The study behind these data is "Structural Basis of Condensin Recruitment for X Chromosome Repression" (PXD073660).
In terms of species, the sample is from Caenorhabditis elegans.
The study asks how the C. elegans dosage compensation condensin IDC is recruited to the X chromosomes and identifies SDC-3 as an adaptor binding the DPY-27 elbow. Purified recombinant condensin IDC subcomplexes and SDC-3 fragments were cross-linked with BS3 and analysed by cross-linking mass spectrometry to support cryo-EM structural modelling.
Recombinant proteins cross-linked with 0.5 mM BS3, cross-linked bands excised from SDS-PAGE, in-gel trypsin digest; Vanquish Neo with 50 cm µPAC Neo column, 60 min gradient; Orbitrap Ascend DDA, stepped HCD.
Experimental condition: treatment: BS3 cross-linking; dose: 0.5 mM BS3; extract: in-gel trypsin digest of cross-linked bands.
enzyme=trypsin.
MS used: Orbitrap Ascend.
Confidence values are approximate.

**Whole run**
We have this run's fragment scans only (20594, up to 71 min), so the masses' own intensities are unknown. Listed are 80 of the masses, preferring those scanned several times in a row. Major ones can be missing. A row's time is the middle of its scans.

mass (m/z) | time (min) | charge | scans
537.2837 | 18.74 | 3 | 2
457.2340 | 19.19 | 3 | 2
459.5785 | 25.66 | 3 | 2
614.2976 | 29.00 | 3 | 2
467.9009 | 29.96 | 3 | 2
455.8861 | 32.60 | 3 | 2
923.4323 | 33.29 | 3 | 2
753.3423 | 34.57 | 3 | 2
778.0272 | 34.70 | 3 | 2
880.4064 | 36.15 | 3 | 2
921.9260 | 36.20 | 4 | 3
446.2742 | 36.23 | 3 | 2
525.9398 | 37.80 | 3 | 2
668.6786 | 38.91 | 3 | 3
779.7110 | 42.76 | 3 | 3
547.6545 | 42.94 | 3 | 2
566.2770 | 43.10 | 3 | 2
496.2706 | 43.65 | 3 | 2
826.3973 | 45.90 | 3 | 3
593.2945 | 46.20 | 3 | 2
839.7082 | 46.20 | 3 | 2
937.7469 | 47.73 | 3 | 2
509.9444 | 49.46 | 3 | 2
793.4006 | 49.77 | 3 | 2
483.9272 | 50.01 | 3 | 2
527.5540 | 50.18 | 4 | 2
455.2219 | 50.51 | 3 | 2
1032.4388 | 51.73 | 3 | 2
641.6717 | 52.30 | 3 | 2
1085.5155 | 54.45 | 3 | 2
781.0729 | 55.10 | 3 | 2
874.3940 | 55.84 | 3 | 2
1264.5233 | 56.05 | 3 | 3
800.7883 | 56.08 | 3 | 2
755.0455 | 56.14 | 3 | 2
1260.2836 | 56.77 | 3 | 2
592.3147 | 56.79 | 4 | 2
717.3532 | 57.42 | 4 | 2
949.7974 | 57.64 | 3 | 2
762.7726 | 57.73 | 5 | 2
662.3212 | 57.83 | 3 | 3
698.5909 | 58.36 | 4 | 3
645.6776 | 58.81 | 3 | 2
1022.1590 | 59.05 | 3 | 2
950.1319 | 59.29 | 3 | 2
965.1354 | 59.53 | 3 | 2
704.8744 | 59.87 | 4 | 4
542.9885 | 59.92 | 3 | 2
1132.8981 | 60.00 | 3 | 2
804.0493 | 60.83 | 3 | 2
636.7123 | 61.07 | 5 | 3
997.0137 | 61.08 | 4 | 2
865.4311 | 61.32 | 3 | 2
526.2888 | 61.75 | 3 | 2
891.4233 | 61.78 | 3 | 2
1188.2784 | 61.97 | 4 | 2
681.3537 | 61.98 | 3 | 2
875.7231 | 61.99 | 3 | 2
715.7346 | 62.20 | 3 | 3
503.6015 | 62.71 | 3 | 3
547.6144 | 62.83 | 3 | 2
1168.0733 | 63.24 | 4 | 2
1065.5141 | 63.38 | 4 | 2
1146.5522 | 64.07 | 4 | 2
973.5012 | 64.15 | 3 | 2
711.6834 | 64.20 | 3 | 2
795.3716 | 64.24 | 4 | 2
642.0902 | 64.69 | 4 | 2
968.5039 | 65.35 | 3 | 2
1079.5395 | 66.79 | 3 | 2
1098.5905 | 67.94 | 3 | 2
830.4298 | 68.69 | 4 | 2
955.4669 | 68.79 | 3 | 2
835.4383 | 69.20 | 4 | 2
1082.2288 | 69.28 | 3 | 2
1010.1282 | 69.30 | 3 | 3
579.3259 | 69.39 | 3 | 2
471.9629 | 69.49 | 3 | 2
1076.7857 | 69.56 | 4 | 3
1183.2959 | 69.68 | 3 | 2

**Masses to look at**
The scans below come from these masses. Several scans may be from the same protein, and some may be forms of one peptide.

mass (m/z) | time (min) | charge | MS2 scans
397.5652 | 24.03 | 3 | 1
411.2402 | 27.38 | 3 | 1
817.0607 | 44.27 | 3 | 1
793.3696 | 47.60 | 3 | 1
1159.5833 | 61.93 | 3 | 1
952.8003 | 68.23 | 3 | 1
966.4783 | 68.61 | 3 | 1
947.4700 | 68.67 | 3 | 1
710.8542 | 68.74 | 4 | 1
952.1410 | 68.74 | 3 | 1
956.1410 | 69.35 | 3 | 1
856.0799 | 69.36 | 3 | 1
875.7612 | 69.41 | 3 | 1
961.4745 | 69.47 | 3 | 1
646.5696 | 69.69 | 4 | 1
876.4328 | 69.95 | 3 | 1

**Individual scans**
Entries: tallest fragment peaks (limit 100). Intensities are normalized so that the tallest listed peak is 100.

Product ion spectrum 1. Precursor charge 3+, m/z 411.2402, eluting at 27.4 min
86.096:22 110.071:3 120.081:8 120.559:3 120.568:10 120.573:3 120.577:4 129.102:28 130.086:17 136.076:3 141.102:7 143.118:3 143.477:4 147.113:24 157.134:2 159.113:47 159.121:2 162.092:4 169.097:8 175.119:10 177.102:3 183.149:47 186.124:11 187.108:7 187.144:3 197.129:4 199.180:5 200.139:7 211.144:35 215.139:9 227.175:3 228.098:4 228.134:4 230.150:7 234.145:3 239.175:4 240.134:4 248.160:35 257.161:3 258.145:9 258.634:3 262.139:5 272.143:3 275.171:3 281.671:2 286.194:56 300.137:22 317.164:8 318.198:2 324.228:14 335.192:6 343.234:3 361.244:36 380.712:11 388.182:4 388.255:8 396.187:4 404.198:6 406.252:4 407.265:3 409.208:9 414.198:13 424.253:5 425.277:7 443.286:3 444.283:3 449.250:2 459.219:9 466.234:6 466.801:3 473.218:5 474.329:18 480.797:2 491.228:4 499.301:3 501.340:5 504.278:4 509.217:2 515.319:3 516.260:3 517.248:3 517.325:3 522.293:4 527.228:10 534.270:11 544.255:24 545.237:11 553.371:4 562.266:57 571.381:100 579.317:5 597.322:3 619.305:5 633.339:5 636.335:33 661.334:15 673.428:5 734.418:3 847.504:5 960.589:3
Identified fragments: 147.11 [y1], 248.16 [y2], 361.24 [y3], 474.33 [y4], 571.38 [y5], 286.19 [y5 2+], 317.16 [b2], 404.20 [b3], 491.23 [b4], 562.27 [b5], 661.33 [b6], 129.10 [y1-H2O], 130.09 [y1-NH3], 230.15 [y2-H2O], 343.23 [y3-H2O], 553.37 [y5-H2O], 406.25 [y8-NH3 2+], 300.14 [b2-NH3], 473.22 [b4-H2O], 544.26 [b5-H2O], 545.24 [b5-NH3], 534.27 [a5], 633.34 [a6], 183.15 [int(PI-CO)], 187.14 [int(IT-CO)], 197.13 [int(VP)], 199.18 [int(II-CO)], 211.14 [int(PI)], 215.14 [int(IT)], 227.18 [int(II)], 240.13 [int(SAV-H2O)], 258.15 [int(SAV)], 324.23 [int(PII)], 425.28 [int(PIIT)], 86.10 [L/I immonium]
Best hit: (cam)-MKSSAVPIITK
Estimated confidence: very low
Close rivals: MK(cam)SSAVPIITK [very low]; M(cam)KSSAVPIITK [very low]
Localization is not certain.

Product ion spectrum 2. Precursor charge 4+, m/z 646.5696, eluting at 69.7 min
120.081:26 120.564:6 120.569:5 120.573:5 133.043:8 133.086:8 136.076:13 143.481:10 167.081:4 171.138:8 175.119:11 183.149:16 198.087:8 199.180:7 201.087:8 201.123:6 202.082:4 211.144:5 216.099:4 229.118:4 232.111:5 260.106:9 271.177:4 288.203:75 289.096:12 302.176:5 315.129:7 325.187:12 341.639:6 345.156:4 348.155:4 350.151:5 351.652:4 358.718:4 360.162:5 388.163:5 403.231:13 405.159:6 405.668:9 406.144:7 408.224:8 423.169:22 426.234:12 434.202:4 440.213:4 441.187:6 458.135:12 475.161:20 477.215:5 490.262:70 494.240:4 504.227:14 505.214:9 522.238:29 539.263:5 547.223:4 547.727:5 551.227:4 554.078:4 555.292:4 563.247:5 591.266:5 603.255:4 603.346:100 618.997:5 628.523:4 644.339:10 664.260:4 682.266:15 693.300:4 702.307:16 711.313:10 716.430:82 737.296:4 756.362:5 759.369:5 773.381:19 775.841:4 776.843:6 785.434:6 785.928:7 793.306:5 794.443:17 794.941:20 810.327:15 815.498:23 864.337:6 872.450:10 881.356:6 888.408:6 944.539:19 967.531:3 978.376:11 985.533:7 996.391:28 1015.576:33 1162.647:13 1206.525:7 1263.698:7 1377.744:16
Identified fragments: 175.12 [y1], 288.20 [y2], 403.23 [y3], 490.26 [y4], 603.35 [y5], 302.18 [y5 2+], 716.43 [y6], 358.72 [y6 2+], 815.50 [y7], 944.54 [y8], 1015.58 [y9], 1162.65 [y10], 1263.70 [y11], 1377.74 [y12], 794.44 [y14 2+], 260.11 [b2], 423.17 [b3], 522.24 [b4], 682.27 [b5], 810.33 [b6], 881.36 [b7], 996.39 [b8], 1206.53 [b10], 271.18 [y2-NH3], 785.43 [y14-H2O 2+], 785.93 [y14-NH3 2+], 405.16 [b3-H2O], 406.14 [b3-NH3], 504.23 [b4-H2O], 505.21 [b4-NH3], 664.26 [b5-H2O], 793.31 [b6-NH3], 864.34 [b7-NH3], 978.38 [b8-H2O], 232.11 [a2], 494.24 [a4], 183.15 [int(PI-CO)], 198.09 [int(NT-H2O)], 201.09 [int(AE)], 201.12 [int(IS)], 211.14 [int(PI)], 216.10 [int(NT)], 229.12 [int(EV)], 289.10 [int(C(cam)Q)], 315.13 [int(QAD)], 325.19 [int(PIN)], 348.16 [int(FAE)], 388.16 [int(VC(cam)Q)], 426.23 [int(PINT)], 434.20 [int(NTFA)], 440.21 [int(DPIN)], 475.16 [int(C(cam)QAD)], 551.23 [int(YVC(cam)Q)], 644.34 [int(PINTFA)], 120.08 [F immonium], 133.04 [C(cam) immonium], 136.08 [Y immonium], 794.94 [y14 2+ isotope]
Best hit: QMYVC(cam)QADPINTFAEVLISDLR
Estimated confidence: very high

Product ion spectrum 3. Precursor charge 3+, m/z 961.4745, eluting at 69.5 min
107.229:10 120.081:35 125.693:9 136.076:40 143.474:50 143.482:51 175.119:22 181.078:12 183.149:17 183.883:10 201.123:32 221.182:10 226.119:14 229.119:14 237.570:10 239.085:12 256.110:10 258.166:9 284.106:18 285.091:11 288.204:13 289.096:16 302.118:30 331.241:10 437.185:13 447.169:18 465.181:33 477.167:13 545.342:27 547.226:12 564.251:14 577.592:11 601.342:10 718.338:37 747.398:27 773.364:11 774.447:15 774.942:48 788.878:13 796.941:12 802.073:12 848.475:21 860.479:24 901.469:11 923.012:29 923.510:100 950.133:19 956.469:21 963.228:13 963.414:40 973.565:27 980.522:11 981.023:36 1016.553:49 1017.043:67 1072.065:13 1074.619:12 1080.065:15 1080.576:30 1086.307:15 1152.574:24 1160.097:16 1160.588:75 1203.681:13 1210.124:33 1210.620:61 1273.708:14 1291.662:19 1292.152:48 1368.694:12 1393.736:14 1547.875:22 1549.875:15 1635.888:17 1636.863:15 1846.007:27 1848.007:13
Identified fragments: 545.34 [y4], 747.40 [y6], 860.48 [y7], 973.57 [y8], 601.34 [y10 2+], 923.01 [y16 2+], 980.52 [y17 2+], 1080.07 [y19 2+], 1160.10 [y20 2+], 302.12 [b2], 465.18 [b3], 564.25 [b4], 284.11 [b2-H2O], 285.09 [b2-NH3], 447.17 [b3-H2O], 547.23 [b4-NH3], 437.19 [a3], 120.08 [F immonium], 136.08 [Y immonium], 1080.58 [y19 2+ isotope]
Best hit: (+26)-QM(ox)YVC(cam)QADPINTFAEVLISDLREK
Estimated confidence: very low

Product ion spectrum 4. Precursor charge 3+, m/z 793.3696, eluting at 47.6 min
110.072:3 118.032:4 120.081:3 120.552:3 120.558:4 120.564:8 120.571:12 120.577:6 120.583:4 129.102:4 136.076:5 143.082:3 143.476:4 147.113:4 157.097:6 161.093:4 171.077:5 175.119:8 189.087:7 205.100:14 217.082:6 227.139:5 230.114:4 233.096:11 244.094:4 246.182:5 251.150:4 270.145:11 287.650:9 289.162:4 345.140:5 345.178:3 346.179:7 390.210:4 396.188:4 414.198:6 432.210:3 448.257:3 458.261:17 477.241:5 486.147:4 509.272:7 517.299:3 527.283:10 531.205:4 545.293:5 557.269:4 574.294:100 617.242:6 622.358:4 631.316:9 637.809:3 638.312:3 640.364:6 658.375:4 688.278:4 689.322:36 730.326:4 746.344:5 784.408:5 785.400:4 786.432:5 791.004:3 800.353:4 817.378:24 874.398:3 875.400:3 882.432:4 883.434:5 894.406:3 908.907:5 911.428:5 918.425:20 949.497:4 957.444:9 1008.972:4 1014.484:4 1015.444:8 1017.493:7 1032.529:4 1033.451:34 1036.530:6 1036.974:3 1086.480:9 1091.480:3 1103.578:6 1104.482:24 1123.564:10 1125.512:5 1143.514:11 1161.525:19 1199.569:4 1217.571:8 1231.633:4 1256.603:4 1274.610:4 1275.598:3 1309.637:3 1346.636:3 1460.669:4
Identified fragments: 175.12 [y1], 289.16 [y2], 390.21 [y3], 477.24 [y4], 574.29 [y5], 287.65 [y5 2+], 689.32 [y6], 817.38 [y7], 918.43 [y8], 1033.45 [y9], 1104.48 [y10], 1217.57 [y11], 189.09 [b2], 345.18 [b4], 432.21 [b5], 545.29 [b6], 658.38 [b7], 1161.53 [b11], 1274.61 [b12], 1460.67 [b14], 557.27 [y5-NH3], 800.35 [y7-NH3], 1015.44 [y9-H2O], 1086.48 [y10-H2O], 1199.57 [y11-H2O], 1036.97 [y19-H2O 2+], 171.08 [b2-H2O], 270.15 [b3-H2O], 414.20 [b5-H2O], 527.28 [b6-H2O], 640.36 [b7-H2O], 1014.48 [b10-H2O], 1143.51 [b11-H2O], 1256.60 [b12-H2O], 161.09 [a2], 517.30 [a6], 129.10 [int(VG-CO)], 157.10 [int(VG)], 217.08 [int(SE)], 230.11 [int(TQ)], 244.09 [int(QD)], 345.14 [int(DTQ)]
Best hit: STVGSILDD(cam)SELADTQDPSTNR
Estimated confidence: very low
Close rivals: STVGSILD(cam)DSELADTQDPSTNR [very low]; STVGSILDDSE(cam)LADTQDPSTNR [very low]
Localization is not certain.

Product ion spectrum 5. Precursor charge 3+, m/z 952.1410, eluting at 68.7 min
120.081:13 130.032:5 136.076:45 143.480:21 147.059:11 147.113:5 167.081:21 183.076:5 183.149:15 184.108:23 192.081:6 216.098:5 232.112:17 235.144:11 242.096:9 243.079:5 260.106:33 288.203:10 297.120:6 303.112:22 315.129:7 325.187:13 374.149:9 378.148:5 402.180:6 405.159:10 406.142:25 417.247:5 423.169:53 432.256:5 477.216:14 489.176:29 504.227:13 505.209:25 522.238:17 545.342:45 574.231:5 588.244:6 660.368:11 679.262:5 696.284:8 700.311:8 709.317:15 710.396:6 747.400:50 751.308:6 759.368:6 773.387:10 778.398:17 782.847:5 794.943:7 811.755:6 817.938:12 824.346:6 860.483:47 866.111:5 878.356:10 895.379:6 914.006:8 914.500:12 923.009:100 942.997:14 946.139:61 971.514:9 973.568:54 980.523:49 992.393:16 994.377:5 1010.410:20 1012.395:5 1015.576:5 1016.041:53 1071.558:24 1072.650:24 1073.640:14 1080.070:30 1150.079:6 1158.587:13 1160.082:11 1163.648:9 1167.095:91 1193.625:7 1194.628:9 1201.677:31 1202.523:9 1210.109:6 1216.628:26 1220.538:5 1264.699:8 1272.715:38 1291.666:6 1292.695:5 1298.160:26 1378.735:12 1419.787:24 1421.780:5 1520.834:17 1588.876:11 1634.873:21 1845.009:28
Relative to scan 2, the neutral mass is about 271.15 Da heavier. The peaks in common include scan 2's b2, b3 and b4.
Identified fragments: 147.11 [y1], 432.26 [y3], 545.34 [y4], 660.37 [y5], 747.40 [y6], 860.48 [y7], 973.57 [y8], 1201.68 [y10], 1272.72 [y11], 1419.79 [y12], 710.40 [y12 2+], 1520.83 [y13], 1634.87 [y14], 817.94 [y14 2+], 1845.01 [y16], 923.01 [y16 2+], 980.52 [y17 2+], 1016.04 [y18 2+], 1080.07 [y19 2+], 1167.10 [y20 2+], 1216.63 [y21 2+], 1298.16 [y22 2+], 260.11 [b2], 423.17 [b3], 522.24 [b4], 696.28 [b5], 824.35 [b6], 895.38 [b7], 1010.41 [b8], 1220.54 [b10], 914.01 [y16-H2O 2+], 914.50 [y16-NH3 2+], 971.51 [y17-H2O 2+], 1071.56 [y19-NH3 2+], 1158.59 [y20-NH3 2+], 242.10 [b2-H2O], 243.08 [b2-NH3], 405.16 [b3-H2O], 406.14 [b3-NH3], 504.23 [b4-H2O], 505.21 [b4-NH3], 679.26 [b5-NH3], 878.36 [b7-NH3], 992.39 [b8-H2O], 1202.52 [b10-H2O], 232.11 [a2], 946.14 [p-H2O 3+], 216.10 [int(NT)], 303.11 [int(C(pam)Q)], 315.13 [int(QAD)], 325.19 [int(PIN)], 374.15 [int(C(pam)QA)], 402.18 [int(VC(pam)Q)], 489.18 [int(C(pam)QAD)], 120.08 [F immonium], 136.08 [Y immonium]
Best hit: QMYVC(pam)QADPINTFAEVLISDLREK
Estimated confidence: high

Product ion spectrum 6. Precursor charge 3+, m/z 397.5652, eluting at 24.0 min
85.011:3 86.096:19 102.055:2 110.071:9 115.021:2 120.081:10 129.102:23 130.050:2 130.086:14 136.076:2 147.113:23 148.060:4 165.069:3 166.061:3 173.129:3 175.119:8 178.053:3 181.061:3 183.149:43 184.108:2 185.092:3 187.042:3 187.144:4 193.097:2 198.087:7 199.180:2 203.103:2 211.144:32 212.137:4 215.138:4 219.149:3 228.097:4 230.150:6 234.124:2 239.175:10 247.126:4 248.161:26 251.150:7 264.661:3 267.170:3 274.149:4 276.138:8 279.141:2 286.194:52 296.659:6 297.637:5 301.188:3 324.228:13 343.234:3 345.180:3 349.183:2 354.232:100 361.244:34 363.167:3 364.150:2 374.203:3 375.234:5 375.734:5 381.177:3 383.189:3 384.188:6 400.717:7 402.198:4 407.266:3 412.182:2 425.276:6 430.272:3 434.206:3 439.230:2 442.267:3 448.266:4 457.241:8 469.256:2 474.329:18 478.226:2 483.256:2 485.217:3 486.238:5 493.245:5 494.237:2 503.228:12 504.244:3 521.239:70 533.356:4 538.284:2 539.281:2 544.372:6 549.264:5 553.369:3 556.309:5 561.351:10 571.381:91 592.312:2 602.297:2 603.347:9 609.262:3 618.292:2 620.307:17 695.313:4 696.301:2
Identified fragments: 147.11 [y1], 248.16 [y2], 361.24 [y3], 474.33 [y4], 571.38 [y5], 286.19 [y5 2+], 276.14 [b2], 363.17 [b3], 521.24 [b5], 620.31 [b6], 129.10 [y1-H2O], 130.09 [y1-NH3], 230.15 [y2-H2O], 343.23 [y3-H2O], 553.37 [y5-H2O], 457.24 [b5-CH4SO], 503.23 [b5-H2O], 556.31 [b6-CH4SO], 602.30 [b6-H2O], 493.25 [a5], 592.31 [a6], 183.15 [int(PI-CO)], 187.14 [int(IT-CO)], 211.14 [int(PI)], 215.14 [int(IT)], 324.23 [int(PII)], 345.18 [int(SSAV)], 374.20 [int(KSSA)], 425.28 [int(PIIT)], 86.10 [L/I immonium]
Best hit: M(ox)KSSAVPIITK
Estimated confidence: very high

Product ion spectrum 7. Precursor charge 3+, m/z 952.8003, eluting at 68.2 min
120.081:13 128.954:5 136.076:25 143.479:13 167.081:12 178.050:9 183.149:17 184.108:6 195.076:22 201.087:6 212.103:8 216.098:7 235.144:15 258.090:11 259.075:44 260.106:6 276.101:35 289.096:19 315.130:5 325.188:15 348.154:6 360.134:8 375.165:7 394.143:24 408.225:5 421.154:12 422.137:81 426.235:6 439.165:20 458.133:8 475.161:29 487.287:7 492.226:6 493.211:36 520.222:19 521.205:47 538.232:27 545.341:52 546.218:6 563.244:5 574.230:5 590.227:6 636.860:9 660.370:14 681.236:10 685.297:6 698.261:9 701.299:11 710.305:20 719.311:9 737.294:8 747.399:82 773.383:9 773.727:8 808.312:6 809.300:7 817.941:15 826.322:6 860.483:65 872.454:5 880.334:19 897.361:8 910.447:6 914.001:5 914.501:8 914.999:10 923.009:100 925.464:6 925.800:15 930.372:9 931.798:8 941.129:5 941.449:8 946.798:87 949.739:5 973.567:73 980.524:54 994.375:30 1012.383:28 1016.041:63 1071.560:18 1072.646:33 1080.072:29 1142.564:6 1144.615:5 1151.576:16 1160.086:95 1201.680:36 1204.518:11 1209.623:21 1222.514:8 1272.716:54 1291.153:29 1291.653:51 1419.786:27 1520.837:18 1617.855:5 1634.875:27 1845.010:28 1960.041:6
Against scan 5, the neutral mass is about 1.98 Da heavier. Shared peaks include scan 5's y13, y14, y14 2+, y16, y16 2+, y17 2+, y18 2+ and y19 2+. Shifted by that mass: that scan's b5 to 698.26, b6 to 826.32, b7 to 897.36, b8 to 1012.38, b10 to 1222.51.
Identified fragments: 545.34 [y4], 660.37 [y5], 747.40 [y6], 860.48 [y7], 973.57 [y8], 487.29 [y8 2+], 1072.65 [y9], 1201.68 [y10], 1272.72 [y11], 636.86 [y11 2+], 1419.79 [y12], 1520.84 [y13], 1634.88 [y14], 817.94 [y14 2+], 1845.01 [y16], 923.01 [y16 2+], 1960.04 [y17], 980.52 [y17 2+], 1016.04 [y18 2+], 1080.07 [y19 2+], 1160.09 [y20 2+], 1209.62 [y21 2+], 1291.15 [y22 2+], 276.10 [b2], 439.17 [b3], 538.23 [b4], 698.26 [b5], 826.32 [b6], 897.36 [b7], 1012.38 [b8], 1222.51 [b10], 1617.86 [y14-NH3], 914.00 [y16-H2O 2+], 914.50 [y16-NH3 2+], 1071.56 [y19-NH3 2+], 1151.58 [y20-NH3 2+], 212.10 [b2-CH4SO], 258.09 [b2-H2O], 259.08 [b2-NH3], 375.17 [b3-CH4SO], 421.15 [b3-H2O], 422.14 [b3-NH3], 520.22 [b4-H2O], 521.21 [b4-NH3], 681.24 [b5-NH3], 808.31 [b6-H2O], 809.30 [b6-NH3], 880.33 [b7-NH3], 994.38 [b8-H2O], 1204.52 [b10-H2O], 946.80 [p-H2O 3+], 201.09 [int(AE)], 216.10 [int(NT)], 260.11 [int(VC(cam))], 289.10 [int(C(cam)Q)], 315.13 [int(QAD)], 325.19 [int(PIN)], 348.15 [int(FAE)], 360.13 [int(C(cam)QA)], 426.24 [int(PINT)], 475.16 [int(C(cam)QAD)], 120.08 [F immonium], 136.08 [Y immonium], 915.00 [y16-NH3 2+ isotope], 1291.65 [y22 2+ isotope]
Best hit: QM(ox)YVC(cam)QADPINTFAEVLISDLREK
Estimated confidence: very high

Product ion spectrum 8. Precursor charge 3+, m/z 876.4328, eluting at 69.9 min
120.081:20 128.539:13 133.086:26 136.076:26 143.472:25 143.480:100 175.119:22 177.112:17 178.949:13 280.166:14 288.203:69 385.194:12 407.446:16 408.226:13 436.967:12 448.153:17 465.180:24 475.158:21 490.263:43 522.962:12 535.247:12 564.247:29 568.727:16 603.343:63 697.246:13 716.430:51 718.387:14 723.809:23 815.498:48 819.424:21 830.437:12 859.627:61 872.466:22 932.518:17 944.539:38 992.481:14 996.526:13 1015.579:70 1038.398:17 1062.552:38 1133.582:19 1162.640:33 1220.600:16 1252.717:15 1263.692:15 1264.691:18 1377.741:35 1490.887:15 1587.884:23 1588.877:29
Against scan 2, this peptide measures about 44.03 Da heavier. Shared peaks include that scan's y5, y6, y7, y8, y9, y10, y11 and y12.
Identified fragments: 175.12 [y1], 288.20 [y2], 490.26 [y4], 603.34 [y5], 716.43 [y6], 815.50 [y7], 944.54 [y8], 1015.58 [y9], 1162.64 [y10], 1263.69 [y11], 1377.74 [y12], 1587.88 [y14], 475.16 [int(C(cam)QAD)], 120.08 [F immonium], 136.08 [Y immonium], 1264.69 [y11 isotope], 1588.88 [y14 isotope]
Best hit: (me2)-QM(ox)YVC(cam)QADPINTFAEVLISDLR
Estimated confidence: high

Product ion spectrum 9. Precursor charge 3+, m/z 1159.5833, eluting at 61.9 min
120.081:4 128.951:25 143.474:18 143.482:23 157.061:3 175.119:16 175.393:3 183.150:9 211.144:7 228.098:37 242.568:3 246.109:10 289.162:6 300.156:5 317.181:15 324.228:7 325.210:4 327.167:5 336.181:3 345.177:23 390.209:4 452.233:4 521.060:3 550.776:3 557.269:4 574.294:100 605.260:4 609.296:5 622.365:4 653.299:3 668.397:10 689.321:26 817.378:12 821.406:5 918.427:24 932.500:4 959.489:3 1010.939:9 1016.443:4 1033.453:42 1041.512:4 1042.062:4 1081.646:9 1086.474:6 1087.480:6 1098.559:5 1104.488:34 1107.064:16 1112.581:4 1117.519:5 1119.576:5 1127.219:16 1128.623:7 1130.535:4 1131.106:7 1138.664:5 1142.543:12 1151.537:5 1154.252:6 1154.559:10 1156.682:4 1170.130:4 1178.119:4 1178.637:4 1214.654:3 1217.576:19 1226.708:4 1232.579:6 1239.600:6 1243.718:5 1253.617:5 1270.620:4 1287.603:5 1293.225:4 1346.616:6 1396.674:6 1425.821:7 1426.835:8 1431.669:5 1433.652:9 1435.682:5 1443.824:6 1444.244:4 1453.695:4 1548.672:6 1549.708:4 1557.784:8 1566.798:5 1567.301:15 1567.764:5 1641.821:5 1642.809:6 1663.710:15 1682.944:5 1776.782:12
Identified fragments: 175.12 [y1], 289.16 [y2], 390.21 [y3], 574.29 [y5], 689.32 [y6], 817.38 [y7], 918.43 [y8], 1033.45 [y9], 1104.49 [y10], 1217.58 [y11], 609.30 [y11 2+], 1346.62 [y12], 1433.65 [y13], 1548.67 [y14], 1663.71 [y15], 1776.78 [y16], 1117.52 [y21 2+], 1156.68 [b11], 1243.72 [b12], 622.37 [b12 2+], 1443.82 [b14], 557.27 [y5-NH3], 1086.47 [y10-H2O], 1138.66 [b11-H2O], 1425.82 [b14-H2O], 1682.94 [b17-H2O], 1178.12 [b23-H2O 2+], 1642.81 [b32-H2O 2+], 183.15 [int(PI-CO)], 211.14 [int(PI)], 228.10 [int(SSA-H2O)], 246.11 [int(SSA)], 300.16 [int(LAD)], 317.18 [int(TKS)], 324.23 [int(PII)], 345.18 [int(SSAV)], 1087.48 [y10-H2O isotope], 1426.84 [b14-H2O isotope]
Best hit: MKSSAVPIITKSTVGSILDDSELADTQDPSTNR
Estimated confidence: very high

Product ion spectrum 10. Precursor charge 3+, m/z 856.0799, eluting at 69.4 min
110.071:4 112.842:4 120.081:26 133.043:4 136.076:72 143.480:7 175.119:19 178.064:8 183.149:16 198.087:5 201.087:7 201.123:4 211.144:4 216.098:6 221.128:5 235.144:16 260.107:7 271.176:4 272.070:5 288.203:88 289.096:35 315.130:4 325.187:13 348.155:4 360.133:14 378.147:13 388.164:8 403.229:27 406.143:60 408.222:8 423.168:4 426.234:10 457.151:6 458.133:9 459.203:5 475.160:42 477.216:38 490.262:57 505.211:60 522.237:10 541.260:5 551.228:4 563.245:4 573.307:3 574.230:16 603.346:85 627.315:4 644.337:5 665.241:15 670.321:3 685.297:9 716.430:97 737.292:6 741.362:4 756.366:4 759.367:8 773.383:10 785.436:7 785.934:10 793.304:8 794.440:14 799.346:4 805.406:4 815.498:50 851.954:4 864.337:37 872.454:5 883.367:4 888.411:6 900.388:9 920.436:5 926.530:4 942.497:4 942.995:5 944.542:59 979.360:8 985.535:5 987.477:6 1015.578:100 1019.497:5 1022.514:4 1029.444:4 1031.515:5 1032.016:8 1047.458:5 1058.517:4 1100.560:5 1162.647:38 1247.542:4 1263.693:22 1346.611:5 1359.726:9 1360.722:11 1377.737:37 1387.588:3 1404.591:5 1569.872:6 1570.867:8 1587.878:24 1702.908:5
Relative to scan 2, the neutral mass is about 17.03 Da lighter. The peaks in common include that scan's y6, y7, y8, y9, y10, y11, y12 and y14 2+. Moved by the same mass: that scan's b3 to 406.14, b4 to 505.21, b5 to 665.24, b6 to 793.30, b7 to 864.34.
Identified fragments: 175.12 [y1], 288.20 [y2], 403.23 [y3], 490.26 [y4], 603.35 [y5], 716.43 [y6], 815.50 [y7], 944.54 [y8], 1015.58 [y9], 1162.65 [y10], 1263.69 [y11], 1377.74 [y12], 1587.88 [y14], 794.44 [y14 2+], 1702.91 [y15], 851.95 [y15 2+], 1031.52 [y18 2+], 406.14 [b3], 505.21 [b4], 665.24 [b5], 793.30 [b6], 864.34 [b7], 979.36 [b8], 1404.59 [b12], 271.18 [y2-NH3], 926.53 [y8-H2O], 1359.73 [y12-H2O], 1360.72 [y12-NH3], 1569.87 [y14-H2O], 785.44 [y14-H2O 2+], 785.93 [y14-NH3 2+], 942.50 [y17-H2O 2+], 943.00 [y17-NH3 2+], 1022.51 [y18-H2O 2+], 378.15 [a3], 477.22 [a4], 183.15 [int(PI-CO)], 198.09 [int(NT-H2O)], 201.09 [int(AE)], 201.12 [int(IS)], 211.14 [int(PI)], 216.10 [int(NT)], 260.11 [int(VC(cam))], 289.10 [int(C(cam)Q)], 315.13 [int(QAD)], 325.19 [int(PIN)], 348.16 [int(FAE)], 360.13 [int(C(cam)QA)], 388.16 [int(VC(cam)Q)], 423.17 [int(YVC(cam))], 426.23 [int(PINT)], 459.20 [int(VC(cam)QA)], 475.16 [int(C(cam)QAD)], 551.23 [int(YVC(cam)Q)], 573.31 [int(PINTF)], 644.34 [int(PINTFA)], 120.08 [F immonium], 133.04 [C(cam) immonium], 136.08 [Y immonium], 1032.02 [y18 2+ isotope], 1570.87 [y14-H2O isotope]
Best hit: (pyro)-QMYVC(cam)QADPINTFAEVLISDLR
Estimated confidence: very high

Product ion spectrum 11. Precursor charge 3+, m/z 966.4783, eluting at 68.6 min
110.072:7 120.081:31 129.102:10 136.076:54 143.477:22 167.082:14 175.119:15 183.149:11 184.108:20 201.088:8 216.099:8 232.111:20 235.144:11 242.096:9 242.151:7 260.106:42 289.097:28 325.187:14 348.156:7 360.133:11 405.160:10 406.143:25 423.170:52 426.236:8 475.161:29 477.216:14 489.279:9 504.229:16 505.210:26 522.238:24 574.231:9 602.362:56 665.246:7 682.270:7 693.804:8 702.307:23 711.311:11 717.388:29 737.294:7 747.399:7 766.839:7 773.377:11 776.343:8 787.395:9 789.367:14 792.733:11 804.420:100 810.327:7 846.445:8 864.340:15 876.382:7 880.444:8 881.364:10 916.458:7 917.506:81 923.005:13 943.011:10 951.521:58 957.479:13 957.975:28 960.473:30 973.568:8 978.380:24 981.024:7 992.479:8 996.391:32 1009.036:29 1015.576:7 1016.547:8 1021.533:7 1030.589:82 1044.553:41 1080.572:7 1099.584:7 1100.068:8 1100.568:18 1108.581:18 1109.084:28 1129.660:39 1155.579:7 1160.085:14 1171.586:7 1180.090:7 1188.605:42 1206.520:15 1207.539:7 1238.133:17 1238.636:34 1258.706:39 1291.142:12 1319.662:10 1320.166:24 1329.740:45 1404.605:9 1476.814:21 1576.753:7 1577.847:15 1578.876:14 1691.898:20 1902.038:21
Compared with scan 5, the neutral mass is about 43.01 Da heavier. The peaks in common include that scan's b2, b3 and b4. Moved by the same mass, divided by the ion's charge: that scan's y20 2+ to 1188.61, y21 2+ to 1238.13, y22 2+ to 1319.66.
Identified fragments: 489.28 [y3], 602.36 [y4], 717.39 [y5], 804.42 [y6], 917.51 [y7], 1030.59 [y8], 1129.66 [y9], 1258.71 [y10], 1329.74 [y11], 1476.81 [y12], 1577.85 [y13], 1691.90 [y14], 846.45 [y14 2+], 1902.04 [y16], 951.52 [y16 2+], 1009.04 [y17 2+], 1044.55 [y18 2+], 1108.58 [y19 2+], 1188.61 [y20 2+], 1238.13 [y21 2+], 1319.66 [y22 2+], 260.11 [b2], 423.17 [b3], 522.24 [b4], 682.27 [b5], 810.33 [b6], 881.36 [b7], 996.39 [b8], 1206.52 [b10], 129.10 [y1-H2O], 787.40 [y6-NH3], 943.01 [y16-NH3 2+], 1099.58 [y19-H2O 2+], 1100.07 [y19-NH3 2+], 1180.09 [y20-NH3 2+], 242.10 [b2-H2O], 405.16 [b3-H2O], 406.14 [b3-NH3], 504.23 [b4-H2O], 505.21 [b4-NH3], 665.25 [b5-NH3], 864.34 [b7-NH3], 978.38 [b8-H2O], 1404.61 [b12-NH3], 232.11 [a2], 960.47 [p-H2O 3+], 201.09 [int(AE)], 216.10 [int(NT)], 289.10 [int(C(cam)Q)], 325.19 [int(PIN)], 348.16 [int(FAE)], 360.13 [int(C(cam)QA)], 426.24 [int(PINT)], 475.16 [int(C(cam)QAD)], 120.08 [F immonium], 136.08 [Y immonium], 1100.57 [y19-NH3 2+ isotope], 1109.08 [y19 2+ isotope], 1238.64 [y21 2+ isotope], 1320.17 [y22 2+ isotope]
Best hit: QMYVC(cam)QADPINTFAEVLISDLRE(cam)K
Estimated confidence: moderate

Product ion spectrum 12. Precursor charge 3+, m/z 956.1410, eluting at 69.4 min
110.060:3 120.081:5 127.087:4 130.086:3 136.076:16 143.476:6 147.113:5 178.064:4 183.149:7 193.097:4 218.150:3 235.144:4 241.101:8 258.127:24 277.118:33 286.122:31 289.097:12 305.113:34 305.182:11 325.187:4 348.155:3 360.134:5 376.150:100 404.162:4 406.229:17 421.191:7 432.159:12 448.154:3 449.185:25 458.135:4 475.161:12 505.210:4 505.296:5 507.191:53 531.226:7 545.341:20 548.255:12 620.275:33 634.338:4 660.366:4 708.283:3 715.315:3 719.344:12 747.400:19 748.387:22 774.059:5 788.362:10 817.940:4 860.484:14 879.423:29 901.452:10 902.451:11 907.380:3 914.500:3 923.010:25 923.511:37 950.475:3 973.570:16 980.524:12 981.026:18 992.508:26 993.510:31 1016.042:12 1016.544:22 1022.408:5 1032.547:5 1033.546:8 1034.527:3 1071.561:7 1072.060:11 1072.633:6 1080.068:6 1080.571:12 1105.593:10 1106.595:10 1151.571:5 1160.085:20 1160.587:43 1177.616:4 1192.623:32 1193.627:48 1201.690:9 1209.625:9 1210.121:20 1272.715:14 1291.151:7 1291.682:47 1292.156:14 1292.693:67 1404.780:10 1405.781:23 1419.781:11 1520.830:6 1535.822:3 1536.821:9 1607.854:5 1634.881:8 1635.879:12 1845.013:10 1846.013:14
Compared with scan 7, this peptide measures about 10.02 Da heavier. Recurring here: that scan's y16, y16 2+, y17 2+, y18 2+, y19 2+, y20 2+, y21 2+ and y22 2+. Shifted by that mass: scan 7's b2 to 286.12, b3 to 449.19, b4 to 548.26, b5 to 708.28, b7 to 907.38.
Identified fragments: 147.11 [y1], 545.34 [y4], 660.37 [y5], 747.40 [y6], 860.48 [y7], 973.57 [y8], 1072.63 [y9], 1272.72 [y11], 1419.78 [y12], 1520.83 [y13], 1634.88 [y14], 817.94 [y14 2+], 1845.01 [y16], 923.01 [y16 2+], 980.52 [y17 2+], 1016.04 [y18 2+], 1080.07 [y19 2+], 1160.09 [y20 2+], 1209.63 [y21 2+], 1291.15 [y22 2+], 286.12 [b2], 449.19 [b3], 548.26 [b4], 708.28 [b5], 907.38 [b7], 1022.41 [b8], 130.09 [y1-NH3], 914.50 [y16-NH3 2+], 1071.56 [y19-NH3 2+], 1151.57 [y20-NH3 2+], 432.16 [b3-NH3], 531.23 [b4-NH3], 127.09 [a1], 258.13 [a2], 421.19 [a3], 950.48 [p-NH3 3+], 325.19 [int(PIN)], 348.16 [int(FAE)], 360.13 [int(C(cam)QA)], 475.16 [int(C(cam)QAD)], 120.08 [F immonium], 136.08 [Y immonium], 923.51 [y16 2+ isotope], 981.03 [y17 2+ isotope], 1016.54 [y18 2+ isotope], 1072.06 [y19-NH3 2+ isotope], 1080.57 [y19 2+ isotope], 1160.59 [y20 2+ isotope], 1210.12 [y21 2+ isotope], 1635.88 [y14 isotope], 1846.01 [y16 isotope]
Best hit: (+26)-QMYVC(cam)QADPINTFAEVLISDLREK
Estimated confidence: moderate

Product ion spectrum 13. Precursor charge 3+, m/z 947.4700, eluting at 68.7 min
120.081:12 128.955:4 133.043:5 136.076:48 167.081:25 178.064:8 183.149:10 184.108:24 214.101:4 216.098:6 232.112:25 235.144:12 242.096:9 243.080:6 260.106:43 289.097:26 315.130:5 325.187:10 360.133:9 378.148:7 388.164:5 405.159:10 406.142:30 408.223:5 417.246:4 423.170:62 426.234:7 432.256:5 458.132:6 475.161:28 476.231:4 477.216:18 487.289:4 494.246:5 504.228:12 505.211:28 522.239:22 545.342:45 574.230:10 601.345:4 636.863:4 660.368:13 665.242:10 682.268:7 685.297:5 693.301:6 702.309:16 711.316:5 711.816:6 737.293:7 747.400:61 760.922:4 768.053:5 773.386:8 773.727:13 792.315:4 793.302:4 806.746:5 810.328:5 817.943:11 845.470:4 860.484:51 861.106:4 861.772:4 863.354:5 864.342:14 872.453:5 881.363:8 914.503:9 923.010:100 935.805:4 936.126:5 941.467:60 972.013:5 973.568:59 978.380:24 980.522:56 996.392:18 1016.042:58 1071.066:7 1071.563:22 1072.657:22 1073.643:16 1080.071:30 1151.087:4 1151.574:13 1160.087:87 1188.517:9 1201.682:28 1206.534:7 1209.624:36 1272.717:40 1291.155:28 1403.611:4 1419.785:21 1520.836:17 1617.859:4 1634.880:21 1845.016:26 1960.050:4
Compared with scan 5, this peptide measures about 14.01 Da lighter. Recurring here: that scan's y13, y14, y14 2+, y16, y16 2+, y17 2+, y18 2+ and y19 2+. Shifted by that mass: that scan's b5 to 682.27, b6 to 810.33, b7 to 881.36, b8 to 996.39, b10 to 1206.53.
Identified fragments: 432.26 [y3], 545.34 [y4], 660.37 [y5], 747.40 [y6], 860.48 [y7], 973.57 [y8], 487.29 [y8 2+], 1201.68 [y10], 601.35 [y10 2+], 1272.72 [y11], 636.86 [y11 2+], 1419.79 [y12], 1520.84 [y13], 760.92 [y13 2+], 1634.88 [y14], 817.94 [y14 2+], 1845.02 [y16], 923.01 [y16 2+], 1960.05 [y17], 980.52 [y17 2+], 1016.04 [y18 2+], 1080.07 [y19 2+], 1160.09 [y20 2+], 1209.62 [y21 2+], 806.75 [y21 3+], 1291.16 [y22 2+], 861.11 [y22 3+], 260.11 [b2], 423.17 [b3], 522.24 [b4], 682.27 [b5], 810.33 [b6], 881.36 [b7], 996.39 [b8], 1206.53 [b10], 1617.86 [y14-NH3], 914.50 [y16-NH3 2+], 972.01 [y17-NH3 2+], 1071.07 [y19-H2O 2+], 1071.56 [y19-NH3 2+], 1151.09 [y20-H2O 2+], 1151.57 [y20-NH3 2+], 242.10 [b2-H2O], 243.08 [b2-NH3], 405.16 [b3-H2O], 406.14 [b3-NH3], 504.23 [b4-H2O], 505.21 [b4-NH3], 665.24 [b5-NH3], 792.32 [b6-H2O], 793.30 [b6-NH3], 863.35 [b7-H2O], 864.34 [b7-NH3], 978.38 [b8-H2O], 1188.52 [b10-H2O], 1403.61 [b12-H2O], 232.11 [a2], 494.25 [a4], 941.47 [p-H2O 3+], 216.10 [int(NT)], 289.10 [int(C(cam)Q)], 315.13 [int(QAD)], 325.19 [int(PIN)], 360.13 [int(C(cam)QA)], 388.16 [int(VC(cam)Q)], 426.23 [int(PINT)], 475.16 [int(C(cam)QAD)], 120.08 [F immonium], 133.04 [C(cam) immonium], 136.08 [Y immonium]
Best hit: QMYVC(cam)QADPINTFAEVLISDLREK
Estimated confidence: very high

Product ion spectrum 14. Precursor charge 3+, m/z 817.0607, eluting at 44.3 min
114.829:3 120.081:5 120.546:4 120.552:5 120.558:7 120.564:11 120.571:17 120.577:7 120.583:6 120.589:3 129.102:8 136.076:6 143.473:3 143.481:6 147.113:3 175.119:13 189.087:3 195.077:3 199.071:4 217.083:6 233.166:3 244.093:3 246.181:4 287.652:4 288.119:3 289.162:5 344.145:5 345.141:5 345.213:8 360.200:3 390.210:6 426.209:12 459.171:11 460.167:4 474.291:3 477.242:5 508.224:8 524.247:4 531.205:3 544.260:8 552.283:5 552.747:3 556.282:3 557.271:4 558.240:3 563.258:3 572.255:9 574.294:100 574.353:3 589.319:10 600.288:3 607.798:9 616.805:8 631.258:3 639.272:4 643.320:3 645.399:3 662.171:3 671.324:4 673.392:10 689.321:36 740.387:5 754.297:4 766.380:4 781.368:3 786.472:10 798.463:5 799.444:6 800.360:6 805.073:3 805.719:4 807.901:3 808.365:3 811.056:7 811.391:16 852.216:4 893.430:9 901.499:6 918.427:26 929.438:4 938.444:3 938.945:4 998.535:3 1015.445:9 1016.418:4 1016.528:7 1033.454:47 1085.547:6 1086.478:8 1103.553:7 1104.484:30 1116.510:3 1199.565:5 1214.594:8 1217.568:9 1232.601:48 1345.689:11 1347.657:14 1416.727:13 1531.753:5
Against scan 9, this peptide measures about 1027.57 Da lighter. Recurring here: scan 9's y2, y3, y5, y6, y8, y9, y10 and y11.
Identified fragments: 175.12 [y1], 289.16 [y2], 390.21 [y3], 477.24 [y4], 574.29 [y5], 287.65 [y5 2+], 689.32 [y6], 918.43 [y8], 1033.45 [y9], 1104.48 [y10], 552.75 [y10 2+], 1217.57 [y11], 673.39 [b7], 786.47 [b8], 901.50 [b9], 1016.53 [b10], 1103.55 [b11], 552.28 [b11 2+], 1232.60 [b12], 616.81 [b12 2+], 1345.69 [b13], 1416.73 [b14], 1531.75 [b15], 766.38 [b15 2+], 938.44 [b18 2+], 556.28 [y5-H2O], 557.27 [y5-NH3], 800.36 [y7-NH3], 1015.45 [y9-H2O], 508.22 [y9-H2O 2+], 1086.48 [y10-H2O], 1199.57 [y11-H2O], 600.29 [y11-H2O 2+], 1085.55 [b11-H2O], 1214.59 [b12-H2O], 607.80 [b12-H2O 2+], 807.90 [b16-H2O 2+], 929.44 [b18-H2O 2+], 811.06 [p-H2O 3+], 811.39 [p-NH3 3+], 189.09 [int(ST)], 199.07 [int(SE-H2O)], 217.08 [int(SE)], 244.09 [int(QD)], 288.12 [int(ADT)], 344.15 [int(LDD)], 345.14 [int(DTQ)], 460.17 [int(DTQD)], 938.95 [b18 2+ isotope]
Best hit: KSTVGSILDDSELADTQDPSTNR
Estimated confidence: very high

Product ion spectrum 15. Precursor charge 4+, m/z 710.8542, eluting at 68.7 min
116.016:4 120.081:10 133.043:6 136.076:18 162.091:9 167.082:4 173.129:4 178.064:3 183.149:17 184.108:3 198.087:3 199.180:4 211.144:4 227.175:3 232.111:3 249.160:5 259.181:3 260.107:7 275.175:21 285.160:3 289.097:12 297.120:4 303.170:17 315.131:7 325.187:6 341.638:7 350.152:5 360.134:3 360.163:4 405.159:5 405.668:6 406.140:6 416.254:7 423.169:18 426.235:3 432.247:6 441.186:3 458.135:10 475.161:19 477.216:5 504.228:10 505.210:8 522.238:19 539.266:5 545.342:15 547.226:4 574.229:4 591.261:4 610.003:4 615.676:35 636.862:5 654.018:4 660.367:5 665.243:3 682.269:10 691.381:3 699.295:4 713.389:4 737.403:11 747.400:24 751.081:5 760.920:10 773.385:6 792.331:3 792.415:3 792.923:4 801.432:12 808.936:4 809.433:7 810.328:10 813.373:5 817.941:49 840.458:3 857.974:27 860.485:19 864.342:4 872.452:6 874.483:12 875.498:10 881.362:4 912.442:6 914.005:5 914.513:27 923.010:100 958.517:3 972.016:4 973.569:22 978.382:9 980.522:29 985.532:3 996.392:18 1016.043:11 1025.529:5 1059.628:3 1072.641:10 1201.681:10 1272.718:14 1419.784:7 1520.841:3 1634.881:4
The same neutral mass as scan 13, in a different charge state and at about the same time. The peaks in common include that scan's y12, y13, y13 2+, y14, y14 2+, y16 2+, y17 2+ and y18 2+.
Identified fragments: 545.34 [y4], 660.37 [y5], 747.40 [y6], 860.49 [y7], 973.57 [y8], 1072.64 [y9], 1201.68 [y10], 1272.72 [y11], 636.86 [y11 2+], 1419.78 [y12], 1520.84 [y13], 760.92 [y13 2+], 1634.88 [y14], 817.94 [y14 2+], 874.48 [y15 2+], 923.01 [y16 2+], 615.68 [y16 3+], 980.52 [y17 2+], 654.02 [y17 3+], 1016.04 [y18 2+], 260.11 [b2], 423.17 [b3], 522.24 [b4], 682.27 [b5], 810.33 [b6], 881.36 [b7], 996.39 [b8], 808.94 [y14-H2O 2+], 809.43 [y14-NH3 2+], 914.01 [y16-H2O 2+], 972.02 [y17-NH3 2+], 405.16 [b3-H2O], 406.14 [b3-NH3], 504.23 [b4-H2O], 505.21 [b4-NH3], 665.24 [b5-NH3], 864.34 [b7-NH3], 978.38 [b8-H2O], 232.11 [a2], 183.15 [int(PI-CO)], 199.18 [int(LI-CO)], 211.14 [int(PI)], 227.18 [int(LI)], 289.10 [int(C(cam)Q)], 315.13 [int(QAD)], 325.19 [int(PIN)], 360.13 [int(C(cam)QA)], 426.24 [int(PINT)], 475.16 [int(C(cam)QAD)], 120.08 [F immonium], 133.04 [C(cam) immonium], 136.08 [Y immonium]
Best hit: QMYVC(cam)QADPINTFAEVLISDLREK
Estimated confidence: very high

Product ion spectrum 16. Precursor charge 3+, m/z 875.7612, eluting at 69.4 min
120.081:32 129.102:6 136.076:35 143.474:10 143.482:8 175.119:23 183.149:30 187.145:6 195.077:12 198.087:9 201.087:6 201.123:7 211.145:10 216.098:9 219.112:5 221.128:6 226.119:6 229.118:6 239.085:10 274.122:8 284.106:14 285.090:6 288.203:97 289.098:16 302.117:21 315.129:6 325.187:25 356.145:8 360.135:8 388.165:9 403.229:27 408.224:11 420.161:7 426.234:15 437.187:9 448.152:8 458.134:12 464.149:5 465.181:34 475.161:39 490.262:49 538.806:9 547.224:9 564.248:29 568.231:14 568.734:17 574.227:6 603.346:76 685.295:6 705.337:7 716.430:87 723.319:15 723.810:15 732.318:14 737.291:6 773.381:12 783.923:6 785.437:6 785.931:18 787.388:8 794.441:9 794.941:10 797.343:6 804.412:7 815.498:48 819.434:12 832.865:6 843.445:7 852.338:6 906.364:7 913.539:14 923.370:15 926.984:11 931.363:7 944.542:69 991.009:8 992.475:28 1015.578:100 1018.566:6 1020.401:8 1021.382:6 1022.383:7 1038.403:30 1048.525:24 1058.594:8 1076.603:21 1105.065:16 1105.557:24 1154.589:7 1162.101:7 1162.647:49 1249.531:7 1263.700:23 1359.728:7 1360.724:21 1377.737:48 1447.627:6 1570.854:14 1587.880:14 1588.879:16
Identified fragments: 175.12 [y1], 288.20 [y2], 403.23 [y3], 490.26 [y4], 603.35 [y5], 716.43 [y6], 815.50 [y7], 944.54 [y8], 1015.58 [y9], 1162.65 [y10], 1263.70 [y11], 1377.74 [y12], 1587.88 [y14], 794.44 [y14 2+], 302.12 [b2], 465.18 [b3], 564.25 [b4], 852.34 [b6], 923.37 [b7], 1038.40 [b8], 1359.73 [y12-H2O], 1570.85 [y14-NH3], 785.44 [y14-H2O 2+], 785.93 [y14-NH3 2+], 843.45 [y15-NH3 2+], 284.11 [b2-H2O], 285.09 [b2-NH3], 448.15 [b3-NH3], 547.22 [b4-NH3], 1021.38 [b8-NH3], 274.12 [a2], 437.19 [a3], 183.15 [int(PI-CO)], 198.09 [int(NT-H2O)], 201.09 [int(AE)], 201.12 [int(IS)], 211.15 [int(PI)], 216.10 [int(NT)], 219.11 [int(FA)], 229.12 [int(EV)], 289.10 [int(C(cam)Q)], 315.13 [int(QAD)], 325.19 [int(PIN)], 360.14 [int(C(cam)QA)], 388.17 [int(VC(cam)Q)], 426.23 [int(PINT)], 475.16 [int(C(cam)QAD)], 120.08 [F immonium], 136.08 [Y immonium], 794.94 [y14 2+ isotope], 1022.38 [b8-NH3 isotope], 1588.88 [y14 isotope]
Best hit: (ac)-QMYVC(cam)QADPINTFAEVLISDLR
Estimated confidence: low

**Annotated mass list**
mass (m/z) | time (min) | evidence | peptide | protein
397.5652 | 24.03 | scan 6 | M(ox)KSSAVPIITK | capg-1
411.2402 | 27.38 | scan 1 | (cam)-MKSSAVPIITK (only a guess) | capg-1, if the peptide is right
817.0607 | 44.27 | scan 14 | KSTVGSILDDSELADTQDPSTNR | capg-1
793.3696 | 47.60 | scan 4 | STVGSILDD(cam)SELADTQDPSTNR (only a guess) | capg-1, if the peptide is right
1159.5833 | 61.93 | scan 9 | MKSSAVPIITKSTVGSILDDSELADTQDPSTNR | capg-1
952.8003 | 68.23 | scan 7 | QM(ox)YVC(cam)QADPINTFAEVLISDLREK | capg-1
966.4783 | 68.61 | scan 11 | QMYVC(cam)QADPINTFAEVLISDLRE(cam)K (uncertain) | capg-1, if the peptide is right
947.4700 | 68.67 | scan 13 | QMYVC(cam)QADPINTFAEVLISDLREK | capg-1
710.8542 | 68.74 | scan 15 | QMYVC(cam)QADPINTFAEVLISDLREK | capg-1
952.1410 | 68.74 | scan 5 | QMYVC(pam)QADPINTFAEVLISDLREK | capg-1
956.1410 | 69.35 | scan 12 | (+26)-QMYVC(cam)QADPINTFAEVLISDLREK (uncertain) | capg-1, if the peptide is right
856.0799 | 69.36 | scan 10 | (pyro)-QMYVC(cam)QADPINTFAEVLISDLR | capg-1
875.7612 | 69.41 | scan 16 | (ac)-QMYVC(cam)QADPINTFAEVLISDLR (only a guess) | capg-1, if the peptide is right
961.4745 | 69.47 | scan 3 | (+26)-QM(ox)YVC(cam)QADPINTFAEVLISDLREK (only a guess) | capg-1, if the peptide is right
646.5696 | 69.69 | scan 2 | QMYVC(cam)QADPINTFAEVLISDLR | capg-1
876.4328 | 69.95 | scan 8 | (me2)-QM(ox)YVC(cam)QADPINTFAEVLISDLR | capg-1

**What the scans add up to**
- Scans 2, 5, 6, 7, 8, 9, 10, 13, 14 and 15: 5 peptides of Condensin complex subunit capg-1 (capg-1, G5EFJ4). These scans cover residues 444-500 of its 1153 residues. Scans 1, 3, 4, 11, 12 and 16 may belong here too.